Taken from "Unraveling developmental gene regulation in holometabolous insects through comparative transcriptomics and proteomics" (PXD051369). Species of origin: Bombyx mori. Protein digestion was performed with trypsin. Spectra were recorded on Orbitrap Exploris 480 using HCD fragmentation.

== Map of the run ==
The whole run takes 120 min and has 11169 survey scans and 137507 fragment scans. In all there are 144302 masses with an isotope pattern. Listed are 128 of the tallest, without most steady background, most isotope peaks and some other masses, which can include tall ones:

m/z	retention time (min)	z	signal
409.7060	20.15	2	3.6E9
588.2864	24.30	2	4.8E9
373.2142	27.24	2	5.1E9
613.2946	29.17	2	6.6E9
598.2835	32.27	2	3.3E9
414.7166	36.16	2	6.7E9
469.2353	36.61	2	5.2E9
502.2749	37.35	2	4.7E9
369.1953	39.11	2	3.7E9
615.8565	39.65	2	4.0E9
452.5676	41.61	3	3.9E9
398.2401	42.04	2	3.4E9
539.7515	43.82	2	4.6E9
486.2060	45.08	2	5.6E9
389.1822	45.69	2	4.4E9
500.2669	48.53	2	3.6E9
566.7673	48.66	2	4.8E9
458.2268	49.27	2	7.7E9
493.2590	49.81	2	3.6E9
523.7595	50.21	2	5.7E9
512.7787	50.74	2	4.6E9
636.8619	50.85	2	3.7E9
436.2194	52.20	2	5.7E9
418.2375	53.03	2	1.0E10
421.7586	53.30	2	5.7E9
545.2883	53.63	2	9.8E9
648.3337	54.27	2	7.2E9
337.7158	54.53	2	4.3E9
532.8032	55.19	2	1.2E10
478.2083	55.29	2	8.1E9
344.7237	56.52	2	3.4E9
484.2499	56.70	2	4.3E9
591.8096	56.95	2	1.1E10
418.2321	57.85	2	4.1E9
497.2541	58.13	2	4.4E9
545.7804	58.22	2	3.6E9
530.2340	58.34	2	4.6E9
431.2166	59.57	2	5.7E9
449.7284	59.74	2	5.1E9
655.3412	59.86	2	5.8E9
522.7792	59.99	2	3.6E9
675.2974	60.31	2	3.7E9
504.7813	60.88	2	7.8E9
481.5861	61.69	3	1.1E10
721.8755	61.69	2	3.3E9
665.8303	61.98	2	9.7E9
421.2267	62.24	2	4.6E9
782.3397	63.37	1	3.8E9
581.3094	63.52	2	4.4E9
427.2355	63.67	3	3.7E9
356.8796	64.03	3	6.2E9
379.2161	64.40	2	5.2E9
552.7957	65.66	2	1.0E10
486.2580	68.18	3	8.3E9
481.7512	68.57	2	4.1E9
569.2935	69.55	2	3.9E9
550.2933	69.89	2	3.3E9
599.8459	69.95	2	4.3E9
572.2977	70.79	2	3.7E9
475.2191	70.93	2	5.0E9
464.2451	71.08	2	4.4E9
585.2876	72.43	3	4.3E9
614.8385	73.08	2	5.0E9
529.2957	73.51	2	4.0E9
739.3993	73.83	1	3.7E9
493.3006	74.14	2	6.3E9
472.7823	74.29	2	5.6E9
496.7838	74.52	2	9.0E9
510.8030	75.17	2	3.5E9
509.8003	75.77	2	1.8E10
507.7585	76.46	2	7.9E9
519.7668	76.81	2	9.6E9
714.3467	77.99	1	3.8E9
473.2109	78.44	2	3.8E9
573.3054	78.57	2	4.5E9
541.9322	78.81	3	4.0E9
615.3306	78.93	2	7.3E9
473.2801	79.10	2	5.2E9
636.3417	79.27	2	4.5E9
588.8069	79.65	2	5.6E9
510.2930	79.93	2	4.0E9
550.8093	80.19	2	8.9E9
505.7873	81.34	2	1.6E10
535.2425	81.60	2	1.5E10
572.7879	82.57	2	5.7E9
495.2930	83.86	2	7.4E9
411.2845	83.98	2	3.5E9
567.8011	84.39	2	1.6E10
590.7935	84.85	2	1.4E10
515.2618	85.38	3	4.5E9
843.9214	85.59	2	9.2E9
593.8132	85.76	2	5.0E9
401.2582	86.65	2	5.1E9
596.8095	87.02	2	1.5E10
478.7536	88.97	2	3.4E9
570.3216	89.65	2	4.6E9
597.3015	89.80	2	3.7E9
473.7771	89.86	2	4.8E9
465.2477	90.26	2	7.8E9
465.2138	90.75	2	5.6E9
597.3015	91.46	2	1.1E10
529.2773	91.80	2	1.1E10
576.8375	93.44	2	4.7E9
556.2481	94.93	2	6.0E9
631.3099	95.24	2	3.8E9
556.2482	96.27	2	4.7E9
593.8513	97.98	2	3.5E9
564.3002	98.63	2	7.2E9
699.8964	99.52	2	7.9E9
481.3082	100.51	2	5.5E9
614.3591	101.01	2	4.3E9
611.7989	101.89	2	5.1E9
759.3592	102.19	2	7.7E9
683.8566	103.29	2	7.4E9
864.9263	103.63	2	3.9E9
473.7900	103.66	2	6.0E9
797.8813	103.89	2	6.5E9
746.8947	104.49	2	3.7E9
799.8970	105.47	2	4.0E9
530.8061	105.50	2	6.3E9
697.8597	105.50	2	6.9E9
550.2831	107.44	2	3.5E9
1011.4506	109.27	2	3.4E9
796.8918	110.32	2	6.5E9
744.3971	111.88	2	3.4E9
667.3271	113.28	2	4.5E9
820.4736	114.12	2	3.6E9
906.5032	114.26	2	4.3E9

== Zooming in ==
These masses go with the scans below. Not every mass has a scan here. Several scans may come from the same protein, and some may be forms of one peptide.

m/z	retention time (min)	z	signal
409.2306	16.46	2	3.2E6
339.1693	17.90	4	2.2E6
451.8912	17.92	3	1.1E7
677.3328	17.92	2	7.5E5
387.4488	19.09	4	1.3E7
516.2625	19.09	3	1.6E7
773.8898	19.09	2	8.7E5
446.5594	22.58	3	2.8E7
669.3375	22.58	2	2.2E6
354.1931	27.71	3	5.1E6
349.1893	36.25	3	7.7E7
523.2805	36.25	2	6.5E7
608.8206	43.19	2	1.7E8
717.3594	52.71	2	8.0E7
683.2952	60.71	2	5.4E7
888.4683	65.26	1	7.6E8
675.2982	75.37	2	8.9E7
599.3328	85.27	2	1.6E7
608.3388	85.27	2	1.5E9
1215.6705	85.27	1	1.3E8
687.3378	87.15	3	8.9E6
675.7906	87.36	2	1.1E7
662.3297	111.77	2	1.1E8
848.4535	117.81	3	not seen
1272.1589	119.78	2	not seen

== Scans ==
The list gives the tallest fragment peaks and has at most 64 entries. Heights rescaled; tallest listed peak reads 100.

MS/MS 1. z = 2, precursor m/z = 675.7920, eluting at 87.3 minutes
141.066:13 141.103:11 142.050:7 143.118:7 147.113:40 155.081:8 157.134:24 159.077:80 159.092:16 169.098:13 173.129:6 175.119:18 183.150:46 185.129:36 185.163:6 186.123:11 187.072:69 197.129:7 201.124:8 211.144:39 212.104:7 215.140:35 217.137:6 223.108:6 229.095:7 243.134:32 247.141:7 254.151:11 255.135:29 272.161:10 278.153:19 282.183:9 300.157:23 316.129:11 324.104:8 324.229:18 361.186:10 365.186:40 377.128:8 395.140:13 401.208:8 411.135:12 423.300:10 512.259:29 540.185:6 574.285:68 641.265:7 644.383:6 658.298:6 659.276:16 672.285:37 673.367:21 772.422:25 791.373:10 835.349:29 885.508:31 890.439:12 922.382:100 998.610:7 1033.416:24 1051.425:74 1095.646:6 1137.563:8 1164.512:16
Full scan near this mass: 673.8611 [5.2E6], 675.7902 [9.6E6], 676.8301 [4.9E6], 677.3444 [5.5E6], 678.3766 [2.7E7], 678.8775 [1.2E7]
Fragment ions:
147.113 → y1 +K
278.153 → y2 +M
365.186 → y3 +S
512.259 → y4 +F
672.285 → y5 +C(+57.02)
835.349 → y6 +Y
922.382 → y7 +S
1051.425 → y8 +E
1164.512 → y9 +L
187.072 → b2 +N(+0.98)A
300.157 → b3 +L
1033.416 → y8-H2O
159.077 → a2
272.161 → a3
157.134 → AL-CO internal
185.129 → AL internal
215.140 → LE-CO internal
243.134 → LE internal
324.104 → YC(+57.02) internal
377.128 → C(+57.02)FS-H2O internal
395.140 → C(+57.02)FS internal
411.135 → SYC(+57.02) internal
Hits:
1. N(+0.98)ALESYC(+57.02)FSMK [95%]
Source protein: Heat shock 70 kDa protein cognate 4 (BmHSC70-4, Q8N0P2)

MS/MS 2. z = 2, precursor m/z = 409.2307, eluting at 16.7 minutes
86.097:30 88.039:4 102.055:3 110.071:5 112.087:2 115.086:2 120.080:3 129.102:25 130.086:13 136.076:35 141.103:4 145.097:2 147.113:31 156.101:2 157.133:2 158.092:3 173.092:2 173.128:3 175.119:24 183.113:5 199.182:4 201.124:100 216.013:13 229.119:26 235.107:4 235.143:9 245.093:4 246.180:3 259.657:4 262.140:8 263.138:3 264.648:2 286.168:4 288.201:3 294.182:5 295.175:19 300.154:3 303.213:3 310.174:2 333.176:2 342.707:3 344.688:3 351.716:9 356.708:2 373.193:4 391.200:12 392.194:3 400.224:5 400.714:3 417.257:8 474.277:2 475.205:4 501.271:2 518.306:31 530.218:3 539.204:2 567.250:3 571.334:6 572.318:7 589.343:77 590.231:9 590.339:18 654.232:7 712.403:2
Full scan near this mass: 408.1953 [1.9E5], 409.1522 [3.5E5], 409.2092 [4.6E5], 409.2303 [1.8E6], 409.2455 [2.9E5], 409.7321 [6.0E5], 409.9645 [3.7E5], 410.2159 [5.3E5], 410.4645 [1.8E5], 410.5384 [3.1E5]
Fragment ions:
175.119 → y1 +R
303.213 → y2 +K
417.257 → y3 +N
518.306 → y4 +T
259.657 → y4 2+
589.343 → y5 +A
295.175 → y5 2+
351.716 → y6 2+ +L
229.119 → b2 +DL
300.154 → b3 +A
158.092 → y1-NH3
571.334 → y5-H2O
572.318 → y5-NH3
286.168 → y5-H2O 2+
88.039 → a1
201.124 → a2
400.224 → precursor-H2O 2+
400.714 → precursor-NH3 2+
145.097 → AT-CO internal
173.092 → AT internal
86.097 → L/I immonium
112.087 → R-NH3 immonium
Hits:
1. DLATNKR [99%]
Source protein: Heat shock 70 kDa protein cognate 4 (BmHSC70-4, Q8N0P2)

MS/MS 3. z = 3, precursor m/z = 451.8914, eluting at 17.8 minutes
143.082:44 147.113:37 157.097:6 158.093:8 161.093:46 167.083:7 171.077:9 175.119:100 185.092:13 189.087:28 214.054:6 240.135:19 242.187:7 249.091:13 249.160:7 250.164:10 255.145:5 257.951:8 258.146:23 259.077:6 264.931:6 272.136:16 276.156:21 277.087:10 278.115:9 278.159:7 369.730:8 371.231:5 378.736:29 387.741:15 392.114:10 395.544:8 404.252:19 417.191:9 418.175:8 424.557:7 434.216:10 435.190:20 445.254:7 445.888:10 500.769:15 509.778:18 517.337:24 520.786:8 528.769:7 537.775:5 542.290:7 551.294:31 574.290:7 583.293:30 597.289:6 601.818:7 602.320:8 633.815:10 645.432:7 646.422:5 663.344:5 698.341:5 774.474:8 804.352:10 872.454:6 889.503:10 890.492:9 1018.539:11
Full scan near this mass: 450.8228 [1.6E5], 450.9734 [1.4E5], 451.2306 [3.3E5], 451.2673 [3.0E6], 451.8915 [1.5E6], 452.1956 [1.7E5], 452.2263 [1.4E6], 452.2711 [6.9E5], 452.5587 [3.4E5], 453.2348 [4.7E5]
Fragment ions:
147.113 → y1 +K
276.156 → y2 +E
404.252 → y3 +K
517.337 → y4 +L
645.432 → y5 +K
774.474 → y6 +E
387.741 → y6 2+
889.503 → y7 +D
445.254 → y7 2+
1018.539 → y8 +E
509.778 → y8 2+
583.293 → y9 2+ +M(+15.99)
633.815 → y10 2+ +T
189.087 → b2 +ST
258.146 → y2-H2O
250.164 → y4-H2O 2+
378.736 → y6-H2O 2+
500.769 → y8-H2O 2+
551.294 → y9-CH4SO 2+
574.290 → y9-H2O 2+
601.818 → y10-CH4SO 2+
171.077 → b2-H2O
161.093 → a2
445.888 → precursor-H2O 3+
242.187 → KL internal
249.091 → TM(+15.99) internal
259.077 → M(+15.99)E-H2O internal
277.087 → M(+15.99)E internal
371.231 → EKL internal
392.114 → M(+15.99)ED internal
602.320 → y10-CH4SO 2+ isotope
Hits:
1. STM(+15.99)EDEKLKEK [99%]
Source protein: Heat shock 70 kDa protein cognate 4 (BmHSC70-4, Q8N0P2)

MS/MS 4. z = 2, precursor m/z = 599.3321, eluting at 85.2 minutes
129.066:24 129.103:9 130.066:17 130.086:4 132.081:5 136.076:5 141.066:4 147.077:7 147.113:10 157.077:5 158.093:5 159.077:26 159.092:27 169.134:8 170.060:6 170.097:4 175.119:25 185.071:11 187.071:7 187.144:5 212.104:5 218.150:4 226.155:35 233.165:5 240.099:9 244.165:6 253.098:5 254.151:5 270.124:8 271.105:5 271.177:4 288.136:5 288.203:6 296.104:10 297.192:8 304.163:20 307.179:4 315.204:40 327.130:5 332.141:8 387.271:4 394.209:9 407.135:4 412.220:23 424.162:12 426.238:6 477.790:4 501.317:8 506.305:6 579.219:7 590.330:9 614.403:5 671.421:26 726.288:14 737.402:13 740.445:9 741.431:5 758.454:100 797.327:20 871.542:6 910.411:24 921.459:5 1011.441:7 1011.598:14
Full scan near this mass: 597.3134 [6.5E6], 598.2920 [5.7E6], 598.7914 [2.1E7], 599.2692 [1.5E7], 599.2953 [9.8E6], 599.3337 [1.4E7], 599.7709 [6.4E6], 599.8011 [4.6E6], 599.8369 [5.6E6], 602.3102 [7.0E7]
Fragment ions:
175.119 → y1 +R
288.203 → y2 +L
387.271 → y3 +V
501.317 → y4 +N
614.403 → y5 +L
671.421 → y6 +G
758.454 → y7 +S
871.542 → y8 +I
477.790 → y9 2+ +T(-18.01)
1011.598 → y10 +G
506.305 → y10 2+
187.071 → b2 +DA
327.130 → b4 +GT(-18.01)
158.093 → y1-NH3
271.177 → y2-NH3
740.445 → y7-H2O
741.431 → y7-NH3
159.077 → a2
590.330 → precursor-H2O 2+
212.104 → AGT(-18.01) internal
254.151 → GT(-18.01)I internal
Hits:
1. DAGT(-18.01)ISGLNVLR [90%]
Source protein: Heat shock 70 kDa protein cognate 4 (BmHSC70-4, Q8N0P2)

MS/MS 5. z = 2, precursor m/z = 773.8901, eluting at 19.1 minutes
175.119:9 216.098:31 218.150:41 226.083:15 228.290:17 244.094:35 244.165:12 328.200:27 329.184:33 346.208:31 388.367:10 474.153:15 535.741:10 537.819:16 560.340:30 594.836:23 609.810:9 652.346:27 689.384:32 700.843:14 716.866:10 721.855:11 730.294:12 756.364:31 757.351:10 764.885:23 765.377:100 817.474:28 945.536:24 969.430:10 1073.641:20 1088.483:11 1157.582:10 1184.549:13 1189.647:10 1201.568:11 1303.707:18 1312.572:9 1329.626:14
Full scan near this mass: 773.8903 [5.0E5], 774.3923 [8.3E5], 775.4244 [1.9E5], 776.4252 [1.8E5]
Fragment ions:
218.150 → y2 +AK
346.208 → y3 +Q
560.340 → y5 +TI
689.384 → y6 +E
817.474 → y7 +K
945.536 → y8 +Q
1073.641 → y9 +K
594.836 → y10 2+ +D
1303.707 → y11 +D
652.346 → y11 2+
716.866 → y12 2+ +E
244.094 → b2 +NE
474.153 → b4 +DD
730.294 → b6 +KQ
1088.483 → b9 +KET
1201.568 → b10 +I
1329.626 → b11 +Q
700.843 → b12 2+ +A
328.200 → y3-H2O
329.184 → y3-NH3
226.083 → b2-H2O
969.430 → b8-H2O
535.741 → b9-H2O 2+
1184.549 → b10-NH3
216.098 → a2
764.885 → precursor-H2O 2+
765.377 → precursor-NH3 2+
Hits:
1. NEDDKQKETIQAK [99%]
Source protein: Heat shock 70 kDa protein cognate 4 (BmHSC70-4, Q8N0P2)

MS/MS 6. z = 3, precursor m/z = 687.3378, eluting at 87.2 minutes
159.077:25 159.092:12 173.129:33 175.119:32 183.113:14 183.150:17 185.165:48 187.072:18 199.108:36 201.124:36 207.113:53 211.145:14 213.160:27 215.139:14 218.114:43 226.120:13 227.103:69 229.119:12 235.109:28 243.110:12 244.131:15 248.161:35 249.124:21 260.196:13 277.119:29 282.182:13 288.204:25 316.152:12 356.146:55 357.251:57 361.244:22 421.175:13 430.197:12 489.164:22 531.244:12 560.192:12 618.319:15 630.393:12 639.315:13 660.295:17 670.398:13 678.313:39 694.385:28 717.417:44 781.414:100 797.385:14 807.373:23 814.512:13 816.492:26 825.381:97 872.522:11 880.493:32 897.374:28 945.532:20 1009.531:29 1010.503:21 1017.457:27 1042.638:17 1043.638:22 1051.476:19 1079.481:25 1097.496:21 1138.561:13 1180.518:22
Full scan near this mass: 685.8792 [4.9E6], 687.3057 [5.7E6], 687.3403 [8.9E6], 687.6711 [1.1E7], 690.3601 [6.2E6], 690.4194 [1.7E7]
Fragment ions:
248.161 → y2 +TK
361.244 → y3 +L
694.385 → y6 +SM(+15.99)V
781.414 → y7 +S
880.493 → y8 +V
1009.531 → y9 +E
1138.561 → y10 +E
618.319 → y11 2+ +P
187.072 → b2 +GE
430.197 → b4 +DK
531.244 → b5 +T
678.313 → b6 +F
825.381 → b7 +F
1051.476 → b9 +PE
1180.518 → b10 +E
717.417 → y7-CH4SO
945.532 → y9-CH4SO
660.295 → b6-H2O
807.373 → b7-H2O
159.077 → a2
797.385 → a7
316.152 → EVS internal
356.146 → PEE internal
421.175 → VSSM(+15.99) internal
Hits:
1. GEDKTFFPEEVSSM(+15.99)VLTK [99%]
Source protein: Heat shock 70 kDa protein cognate 4 (BmHSC70-4, Q8N0P2)

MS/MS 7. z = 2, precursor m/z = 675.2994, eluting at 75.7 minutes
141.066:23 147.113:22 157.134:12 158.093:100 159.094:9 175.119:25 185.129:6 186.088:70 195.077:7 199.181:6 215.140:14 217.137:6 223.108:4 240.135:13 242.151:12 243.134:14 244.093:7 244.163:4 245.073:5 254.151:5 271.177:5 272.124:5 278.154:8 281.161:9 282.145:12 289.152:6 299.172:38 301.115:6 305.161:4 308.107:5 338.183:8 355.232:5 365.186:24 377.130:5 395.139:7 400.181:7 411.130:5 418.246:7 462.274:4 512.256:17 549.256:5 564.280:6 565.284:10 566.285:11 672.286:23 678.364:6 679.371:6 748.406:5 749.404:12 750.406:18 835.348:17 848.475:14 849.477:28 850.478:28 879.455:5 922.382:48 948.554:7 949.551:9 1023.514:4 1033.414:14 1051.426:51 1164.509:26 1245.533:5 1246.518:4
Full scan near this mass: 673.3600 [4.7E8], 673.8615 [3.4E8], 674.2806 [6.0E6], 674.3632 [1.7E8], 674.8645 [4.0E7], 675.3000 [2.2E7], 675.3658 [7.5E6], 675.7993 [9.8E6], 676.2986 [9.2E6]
Against scan 1, this peptide measures about 0.99 Da lighter. Recurring here: scan 1's y2, y3, y4, y5, y6, y7, y8 and y9. Moved by the same mass: that scan's b2 to 186.088, b3 to 299.172.
Fragment ions:
147.113 → y1 +K
278.154 → y2 +M
365.186 → y3 +S
512.256 → y4 +F
672.286 → y5 +C(+57.02)
835.348 → y6 +Y
922.382 → y7 +S
1051.426 → y8 +E
1164.509 → y9 +L
186.088 → b2 +NA
299.172 → b3 +L
1033.414 → y8-H2O
281.161 → b3-H2O
282.145 → b3-NH3
158.093 → a2
271.177 → a3
157.134 → AL-CO internal
185.129 → AL internal
215.140 → LE-CO internal
243.134 → LE internal
308.107 → C(+57.02)F internal
377.130 → C(+57.02)FS-H2O internal
395.139 → C(+57.02)FS internal
159.094 → a2 isotope
Hits:
1. NALESYC(+57.02)FSMK [99%]
Source protein: Heat shock 70 kDa protein cognate 4 (BmHSC70-4, Q8N0P2)

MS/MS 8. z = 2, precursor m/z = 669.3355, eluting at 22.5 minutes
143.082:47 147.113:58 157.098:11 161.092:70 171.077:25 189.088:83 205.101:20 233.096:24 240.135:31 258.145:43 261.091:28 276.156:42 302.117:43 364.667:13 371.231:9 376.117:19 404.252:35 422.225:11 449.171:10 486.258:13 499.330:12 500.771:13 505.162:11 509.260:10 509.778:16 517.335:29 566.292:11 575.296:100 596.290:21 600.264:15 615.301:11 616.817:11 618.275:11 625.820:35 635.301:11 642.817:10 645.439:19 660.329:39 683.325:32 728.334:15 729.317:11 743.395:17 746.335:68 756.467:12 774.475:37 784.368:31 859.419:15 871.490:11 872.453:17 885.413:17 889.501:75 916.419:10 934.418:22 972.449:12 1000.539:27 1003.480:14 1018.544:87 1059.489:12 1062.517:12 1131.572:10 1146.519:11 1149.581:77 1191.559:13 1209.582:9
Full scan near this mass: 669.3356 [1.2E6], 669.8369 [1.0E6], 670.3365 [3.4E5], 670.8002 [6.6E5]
Compared with scan 3, this peptide measures about 16.00 Da lighter. The peaks in common include scan 3's y1, y2, y3, y4, y6, y7, y8 and y8 2+. Moved by the same mass, divided by the ion's charge: scan 3's y9 2+ to 575.296, y10 2+ to 625.820.
Fragment ions:
147.113 → y1 +K
276.156 → y2 +E
404.252 → y3 +K
517.335 → y4 +L
774.475 → y6 +EK
889.501 → y7 +D
1018.544 → y8 +E
509.778 → y8 2+
1149.581 → y9 +M
575.296 → y9 2+
625.820 → y10 2+ +T
189.088 → b2 +ST
449.171 → b4 +ME
934.418 → b8
1062.517 → b9 +K
1191.559 → b10 +E
258.145 → y2-H2O
499.330 → y4-H2O
756.467 → y6-H2O
871.490 → y7-H2O
1000.539 → y8-H2O
500.771 → y8-H2O 2+
1131.572 → y9-H2O
566.292 → y9-H2O 2+
616.817 → y10-H2O 2+
171.077 → b2-H2O
302.117 → b3-H2O
916.419 → b8-H2O
161.092 → a2
660.329 → precursor-H2O 2+
205.101 → TM-CO internal
233.096 → TM internal
261.091 → ME internal
371.231 → EKL internal
376.117 → MED internal
486.258 → DEKL internal
505.162 → MEDE internal
Hits:
1. STMEDEKLKEK [99%]
Source protein: Heat shock 70 kDa protein cognate 4 (BmHSC70-4, Q8N0P2)
Probably mixed in: KTDDGTQISSSTTSSSSTSK (3+, m/z 668.98): y4 422.225, y5 509.260, y6 596.290, b6 618.275, y7 683.325, b7 746.335, y8 784.368, b8 859.419, y9 885.413, y10 972.449, y11 1059.489, y12 1146.519

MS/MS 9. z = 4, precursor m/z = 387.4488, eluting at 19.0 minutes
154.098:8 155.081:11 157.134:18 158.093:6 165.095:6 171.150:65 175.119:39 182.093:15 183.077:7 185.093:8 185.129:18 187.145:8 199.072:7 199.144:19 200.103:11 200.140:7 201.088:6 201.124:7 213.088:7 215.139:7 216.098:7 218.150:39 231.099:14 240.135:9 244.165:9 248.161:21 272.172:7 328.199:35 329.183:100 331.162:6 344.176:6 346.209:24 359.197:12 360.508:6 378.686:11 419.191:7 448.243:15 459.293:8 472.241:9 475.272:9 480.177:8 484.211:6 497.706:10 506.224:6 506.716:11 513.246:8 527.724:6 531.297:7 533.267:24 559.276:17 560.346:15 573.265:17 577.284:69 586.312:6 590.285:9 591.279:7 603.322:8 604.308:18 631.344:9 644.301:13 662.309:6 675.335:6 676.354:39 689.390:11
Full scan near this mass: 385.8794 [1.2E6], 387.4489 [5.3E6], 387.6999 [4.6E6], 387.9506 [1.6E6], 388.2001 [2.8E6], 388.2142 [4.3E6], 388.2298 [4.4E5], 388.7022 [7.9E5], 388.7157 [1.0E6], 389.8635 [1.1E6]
The same neutral mass as scan 5, in a different charge state and at about the same time. The peaks in common include scan 5's y2, y3, y5 and y6.
Fragment ions:
218.150 → y2 +AK
346.209 → y3 +Q
459.293 → y4 +I
560.346 → y5 +T
689.390 → y6 +E
200.140 → y2-H2O
201.124 → y2-NH3
328.199 → y3-H2O
329.183 → y3-NH3
165.095 → y3-NH3 2+
216.098 → a2
472.241 → ETIQ internal
Hits:
1. NEDDKQKETIQAK [90%]
Source protein: Heat shock 70 kDa protein cognate 4 (BmHSC70-4, Q8N0P2)

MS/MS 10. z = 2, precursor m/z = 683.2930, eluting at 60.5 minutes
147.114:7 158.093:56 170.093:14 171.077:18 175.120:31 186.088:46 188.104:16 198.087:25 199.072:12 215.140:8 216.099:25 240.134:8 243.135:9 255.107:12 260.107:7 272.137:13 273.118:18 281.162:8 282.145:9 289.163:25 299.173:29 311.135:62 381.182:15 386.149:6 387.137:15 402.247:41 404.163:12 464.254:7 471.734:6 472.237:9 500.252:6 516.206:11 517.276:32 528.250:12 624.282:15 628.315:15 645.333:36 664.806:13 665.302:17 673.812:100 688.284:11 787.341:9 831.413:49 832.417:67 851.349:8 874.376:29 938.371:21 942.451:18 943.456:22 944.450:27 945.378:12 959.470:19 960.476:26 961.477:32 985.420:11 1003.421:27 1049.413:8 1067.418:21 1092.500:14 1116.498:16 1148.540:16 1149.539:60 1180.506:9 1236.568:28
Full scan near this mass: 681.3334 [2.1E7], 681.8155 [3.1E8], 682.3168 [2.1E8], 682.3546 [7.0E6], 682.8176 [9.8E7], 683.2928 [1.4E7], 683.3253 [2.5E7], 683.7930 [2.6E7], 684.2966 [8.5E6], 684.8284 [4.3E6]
Against scan 7, this peptide measures about 15.99 Da heavier. The peaks in common include scan 7's b2, b3 and y1. Moved by the same mass: scan 7's y3 to 381.182, y4 to 528.250, y5 to 688.284, y6 to 851.349, y7 to 938.371.
Fragment ions:
147.114 → y1 +K
381.182 → y3 +SM(+15.99)
528.250 → y4 +F
688.284 → y5 +C(+57.02)
851.349 → y6 +Y
938.371 → y7 +S
1067.418 → y8 +E
1180.506 → y9 +L
186.088 → b2 +NA
299.173 → b3 +L
985.420 → b8
464.254 → y4-CH4SO
624.282 → y5-CH4SO
874.376 → y7-CH4SO
1003.421 → y8-CH4SO
1049.413 → y8-H2O
281.162 → b3-H2O
282.145 → b3-NH3
158.093 → a2
Hits:
1. NALESYC(+57.02)FSM(+15.99)K [99%]
Source protein: Heat shock 70 kDa protein cognate 4 (BmHSC70-4, Q8N0P2)
Probably mixed in: QSGMQWQDLNR (2+, m/z 681.82): y1 175.120, b2 216.099, b3 273.118, y2 289.163, y3 402.247, b4 404.163, y4 517.276, y5 645.333, y6 831.413, y7 959.470

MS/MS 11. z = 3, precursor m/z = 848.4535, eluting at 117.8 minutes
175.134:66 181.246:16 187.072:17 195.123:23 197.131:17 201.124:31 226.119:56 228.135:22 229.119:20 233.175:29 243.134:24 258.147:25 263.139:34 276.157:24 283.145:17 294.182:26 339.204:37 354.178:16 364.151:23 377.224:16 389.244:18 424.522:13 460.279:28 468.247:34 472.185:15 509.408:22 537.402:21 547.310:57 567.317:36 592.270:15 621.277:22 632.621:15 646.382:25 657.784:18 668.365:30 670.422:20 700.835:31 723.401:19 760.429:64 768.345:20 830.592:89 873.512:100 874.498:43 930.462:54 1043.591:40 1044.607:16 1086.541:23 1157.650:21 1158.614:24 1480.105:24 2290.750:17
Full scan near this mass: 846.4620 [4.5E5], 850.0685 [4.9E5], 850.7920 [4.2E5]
Fragment ions:
276.157 → y2 +EK
389.244 → y3 +I
195.123 → y3 2+
460.279 → y4 +A
547.310 → y5 +S
646.382 → y6 +V
760.429 → y7 +N
873.512 → y8 +L
1043.591 → y10 +GI
1157.650 → y11 +N
723.401 → b7
1086.541 → b10 +TFD
258.147 → y2-H2O
339.204 → PQI internal
364.151 → TFD internal
468.247 → PQIE internal
567.317 → PQIEV internal
668.365 → PQIEVT internal
Hits:
1. GVPQIEVTFDIDANGILNVSAIEK via the M+1 peak [90%]
Source protein: Heat shock 70 kDa protein cognate 4 (BmHSC70-4, Q8N0P2)

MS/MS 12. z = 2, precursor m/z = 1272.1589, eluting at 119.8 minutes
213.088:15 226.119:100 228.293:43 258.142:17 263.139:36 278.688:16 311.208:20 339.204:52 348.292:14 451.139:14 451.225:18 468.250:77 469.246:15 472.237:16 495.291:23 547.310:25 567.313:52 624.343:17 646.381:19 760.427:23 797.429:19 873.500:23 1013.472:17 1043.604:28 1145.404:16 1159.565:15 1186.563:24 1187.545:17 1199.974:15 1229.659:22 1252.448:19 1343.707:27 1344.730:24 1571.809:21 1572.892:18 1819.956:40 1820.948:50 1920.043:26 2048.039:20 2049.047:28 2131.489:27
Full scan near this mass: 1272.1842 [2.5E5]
Fragment ions:
547.310 → y5
646.381 → y6 +V
760.427 → y7 +N
873.500 → y8 +L
1043.604 → y10 +GI
1229.659 → y12 +AN(+0.98)
1820.948 → y17
2049.047 → y19 +EV
495.291 → b5
624.343 → b6 +E
258.142 → y2-H2O
339.204 → PQI internal
468.250 → PQIE internal
567.313 → PQIEV internal
Hits:
1. GVPQIEVTFDIDAN(+0.98)GILNVSAIEK [50%]
2. GVPQIEVTFDIDANGILNVSAIEK via the M+1 peak [5%]
3. other [45%]
The 1 Da shift has two readings: isotope or deamidation.
Source protein: Heat shock 70 kDa protein cognate 4 (BmHSC70-4, Q8N0P2), if the peptide is right

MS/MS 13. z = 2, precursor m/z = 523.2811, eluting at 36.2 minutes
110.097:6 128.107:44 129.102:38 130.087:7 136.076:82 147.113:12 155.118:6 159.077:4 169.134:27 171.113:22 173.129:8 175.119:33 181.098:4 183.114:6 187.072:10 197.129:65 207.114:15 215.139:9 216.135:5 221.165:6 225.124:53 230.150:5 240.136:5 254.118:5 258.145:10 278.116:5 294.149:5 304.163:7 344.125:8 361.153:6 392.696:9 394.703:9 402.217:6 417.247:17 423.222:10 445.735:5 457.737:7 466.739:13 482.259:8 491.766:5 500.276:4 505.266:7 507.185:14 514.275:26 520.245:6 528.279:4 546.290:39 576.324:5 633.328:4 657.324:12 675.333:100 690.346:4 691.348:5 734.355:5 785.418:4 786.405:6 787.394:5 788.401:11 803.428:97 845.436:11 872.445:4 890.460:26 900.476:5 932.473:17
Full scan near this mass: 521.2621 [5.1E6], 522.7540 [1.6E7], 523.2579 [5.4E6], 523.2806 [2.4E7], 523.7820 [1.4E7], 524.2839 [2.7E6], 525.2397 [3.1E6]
Fragment ions:
175.119 → y1 +R
304.163 → y2 +E
417.247 → y3 +I
546.290 → y4 +E
675.333 → y5 +E
803.428 → y6 +K
402.217 → y6 2+
890.460 → y7 +S
445.735 → y7 2+
500.276 → b4
528.279 → y4-H2O
657.324 → y5-H2O
785.418 → y6-H2O
786.405 → y6-NH3
872.445 → y7-H2O
225.124 → b2-H2O
482.259 → b4-H2O
128.107 → a1
215.139 → a2
514.275 → precursor-H2O 2+
216.135 → SK internal
230.150 → KE-CO internal
240.136 → KE-H2O internal
258.145 → KE internal
Hits:
1. (+42.01)-LSKEEIER [90%]
Source protein: Heat shock 70 kDa protein cognate 4 (BmHSC70-4, Q8N0P2)

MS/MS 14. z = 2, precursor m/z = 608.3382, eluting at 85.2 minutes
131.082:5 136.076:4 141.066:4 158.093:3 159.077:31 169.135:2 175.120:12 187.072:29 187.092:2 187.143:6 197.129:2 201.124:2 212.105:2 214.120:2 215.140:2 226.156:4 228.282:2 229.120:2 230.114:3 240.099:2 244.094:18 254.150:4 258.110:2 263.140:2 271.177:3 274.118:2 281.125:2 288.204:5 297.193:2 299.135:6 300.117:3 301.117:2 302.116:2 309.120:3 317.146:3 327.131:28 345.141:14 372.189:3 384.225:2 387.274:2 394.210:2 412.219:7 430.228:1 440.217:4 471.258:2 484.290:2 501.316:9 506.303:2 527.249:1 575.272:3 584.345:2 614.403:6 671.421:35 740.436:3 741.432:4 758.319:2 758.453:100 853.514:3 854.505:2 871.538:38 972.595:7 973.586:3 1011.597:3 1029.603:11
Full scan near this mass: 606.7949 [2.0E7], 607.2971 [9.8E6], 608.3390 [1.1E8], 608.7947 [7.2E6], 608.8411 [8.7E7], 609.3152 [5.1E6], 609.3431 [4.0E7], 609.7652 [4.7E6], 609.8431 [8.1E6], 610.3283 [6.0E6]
Compared with scan 4, the neutral mass is about 18.01 Da heavier. Recurring here: scan 4's y1, y2, y3, y4, y5, y6, y7 and y8. Shifted by that mass: scan 4's b4 to 345.141, y10 to 1029.603.
Fragment ions:
175.120 → y1 +R
288.204 → y2 +L
387.274 → y3 +V
501.316 → y4 +N
614.403 → y5 +L
671.421 → y6 +G
758.453 → y7 +S
871.538 → y8 +I
972.595 → y9 +T
1029.603 → y10 +G
187.072 → b2 +DA
244.094 → b3 +G
345.141 → b4 +T
158.093 → y1-NH3
271.177 → y2-NH3
484.290 → y4-NH3
741.432 → y7-NH3
854.505 → y8-NH3
1011.597 → y10-H2O
506.303 → y10-H2O 2+
327.131 → b4-H2O
440.217 → b5-H2O
527.249 → b6-H2O
159.077 → a2
317.146 → a4
187.143 → TI-CO internal
197.129 → TI-H2O internal
201.124 → IS internal
212.105 → AGT-H2O internal
214.120 → NV internal
215.140 → TI internal
230.114 → AGT internal
372.189 → SGLN internal
384.225 → GLNV internal
Hits:
1. DAGTISGLNVLR [99%]
Source protein: Heat shock 70 kDa protein cognate 4 (BmHSC70-4, Q8N0P2)

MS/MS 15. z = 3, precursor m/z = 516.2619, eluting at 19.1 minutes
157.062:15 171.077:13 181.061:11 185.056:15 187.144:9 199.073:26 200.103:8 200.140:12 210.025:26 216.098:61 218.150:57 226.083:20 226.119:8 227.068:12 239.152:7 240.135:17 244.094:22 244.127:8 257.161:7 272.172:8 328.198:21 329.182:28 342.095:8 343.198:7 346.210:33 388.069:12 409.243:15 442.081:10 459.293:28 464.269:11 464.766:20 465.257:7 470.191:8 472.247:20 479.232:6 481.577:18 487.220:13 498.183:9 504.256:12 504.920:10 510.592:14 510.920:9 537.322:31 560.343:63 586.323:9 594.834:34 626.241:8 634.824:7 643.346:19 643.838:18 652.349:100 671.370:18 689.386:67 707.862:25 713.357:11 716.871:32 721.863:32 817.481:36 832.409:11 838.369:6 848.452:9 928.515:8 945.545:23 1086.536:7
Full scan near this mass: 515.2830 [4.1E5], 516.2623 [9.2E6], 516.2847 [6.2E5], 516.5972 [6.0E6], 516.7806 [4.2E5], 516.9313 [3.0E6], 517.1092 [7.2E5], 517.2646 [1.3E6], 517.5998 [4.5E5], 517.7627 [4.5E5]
Same neutral mass as scan 5, at another charge and at about the same time. Shared peaks include that scan's y3, y5, y6, y7, y8, y10 2+, y11 2+ and y12 2+.
Fragment ions:
218.150 → y2 +AK
346.210 → y3 +Q
459.293 → y4 +I
560.343 → y5 +T
689.386 → y6 +E
817.481 → y7 +K
409.243 → y7 2+
945.545 → y8 +Q
537.322 → y9 2+ +K
594.834 → y10 2+ +D
652.349 → y11 2+ +D
716.871 → y12 2+ +E
244.094 → b2 +NE
200.140 → y2-H2O
328.198 → y3-H2O
329.182 → y3-NH3
671.370 → y6-H2O
928.515 → y8-NH3
464.269 → y8-H2O 2+
586.323 → y10-NH3 2+
643.346 → y11-H2O 2+
643.838 → y11-NH3 2+
707.862 → y12-H2O 2+
226.083 → b2-H2O
227.068 → b2-NH3
342.095 → b3-NH3
216.098 → a2
510.592 → precursor-NH3 3+
200.103 → QA internal
257.161 → KQ internal
343.198 → TIQ internal
487.220 → DDKQ internal
Hits:
1. NEDDKQKETIQAK [99%]
Source protein: Heat shock 70 kDa protein cognate 4 (BmHSC70-4, Q8N0P2)

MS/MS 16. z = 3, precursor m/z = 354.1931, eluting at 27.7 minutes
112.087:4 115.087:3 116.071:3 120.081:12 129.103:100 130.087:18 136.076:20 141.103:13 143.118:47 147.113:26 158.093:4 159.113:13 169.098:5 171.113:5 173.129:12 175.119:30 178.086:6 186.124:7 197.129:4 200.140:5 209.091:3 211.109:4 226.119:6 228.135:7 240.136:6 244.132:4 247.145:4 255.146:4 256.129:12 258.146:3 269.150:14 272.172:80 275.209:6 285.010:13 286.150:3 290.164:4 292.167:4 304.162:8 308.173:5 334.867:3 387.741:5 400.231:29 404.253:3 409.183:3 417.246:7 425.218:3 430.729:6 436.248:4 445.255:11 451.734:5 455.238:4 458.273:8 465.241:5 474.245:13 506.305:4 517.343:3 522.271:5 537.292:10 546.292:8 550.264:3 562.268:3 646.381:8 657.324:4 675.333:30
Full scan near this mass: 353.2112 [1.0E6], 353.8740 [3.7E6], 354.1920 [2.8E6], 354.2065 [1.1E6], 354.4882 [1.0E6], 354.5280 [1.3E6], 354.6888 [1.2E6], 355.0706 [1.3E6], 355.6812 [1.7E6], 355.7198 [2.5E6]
Against scan 13, this peptide measures about 15.01 Da heavier. Shared peaks include scan 13's y1, y2, y3, y4 and y5.
Fragment ions:
175.119 → y1 +R
304.162 → y2 +E
417.246 → y3 +I
546.292 → y4 +E
675.333 → y5 +E
430.729 → y6 2+ +K(+57.02)
474.245 → y7 2+ +S
258.146 → b4 2+
158.093 → y1-NH3
286.150 → y2-H2O
657.324 → y5-H2O
465.241 → y7-H2O 2+
173.129 → a2
112.087 → R-NH3 immonium
Hits:
1. LSK(+57.02)EEIER [90%]
Source protein: Heat shock 70 kDa protein cognate 4 (BmHSC70-4, Q8N0P2)

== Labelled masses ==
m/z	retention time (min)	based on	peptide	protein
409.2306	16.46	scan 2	DLATNKR	BmHSC70-4
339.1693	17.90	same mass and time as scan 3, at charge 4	STM(+15.99)EDEKLKEK	BmHSC70-4
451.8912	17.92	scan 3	STM(+15.99)EDEKLKEK	BmHSC70-4
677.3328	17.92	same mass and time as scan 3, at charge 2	STM(+15.99)EDEKLKEK	BmHSC70-4
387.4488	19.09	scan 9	NEDDKQKETIQAK	BmHSC70-4
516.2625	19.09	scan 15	NEDDKQKETIQAK	BmHSC70-4
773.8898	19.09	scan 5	NEDDKQKETIQAK	BmHSC70-4
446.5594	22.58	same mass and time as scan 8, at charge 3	STMEDEKLKEK	BmHSC70-4
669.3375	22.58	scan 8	STMEDEKLKEK	BmHSC70-4
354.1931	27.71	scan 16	LSK(+57.02)EEIER	BmHSC70-4
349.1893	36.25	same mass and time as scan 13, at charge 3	(+42.01)-LSKEEIER	BmHSC70-4
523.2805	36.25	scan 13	(+42.01)-LSKEEIER	BmHSC70-4
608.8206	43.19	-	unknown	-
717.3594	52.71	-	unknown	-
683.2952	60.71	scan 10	NALESYC(+57.02)FSM(+15.99)K	BmHSC70-4
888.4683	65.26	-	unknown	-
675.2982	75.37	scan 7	NALESYC(+57.02)FSMK	BmHSC70-4
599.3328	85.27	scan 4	DAGT(-18.01)ISGLNVLR	BmHSC70-4
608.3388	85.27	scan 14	DAGTISGLNVLR	BmHSC70-4
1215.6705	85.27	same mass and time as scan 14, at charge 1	DAGTISGLNVLR	BmHSC70-4
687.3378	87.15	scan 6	GEDKTFFPEEVSSM(+15.99)VLTK	BmHSC70-4
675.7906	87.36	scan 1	N(+0.98)ALESYC(+57.02)FSMK	BmHSC70-4
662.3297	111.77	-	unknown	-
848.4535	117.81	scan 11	GVPQIEVTFDIDANGILNVSAIEK via the M+1 peak	BmHSC70-4
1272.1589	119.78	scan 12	GVPQIEVTFDIDAN(+0.98)GILNVSAIEK (uncertain)	BmHSC70-4, if the peptide is right

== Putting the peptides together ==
- Scans 1, 2, 3, 4, 5, 6, 7, 8, 9, 10, 11, 13, 14, 15 and 16: 8 peptides of Heat shock 70 kDa protein cognate 4 (BmHSC70-4, Q8N0P2). These scans cover residues 109-126, 160-171, 252-258, 470-493, 510-517 and 527-561 of its 649 residues. Scan 12 may belong here too.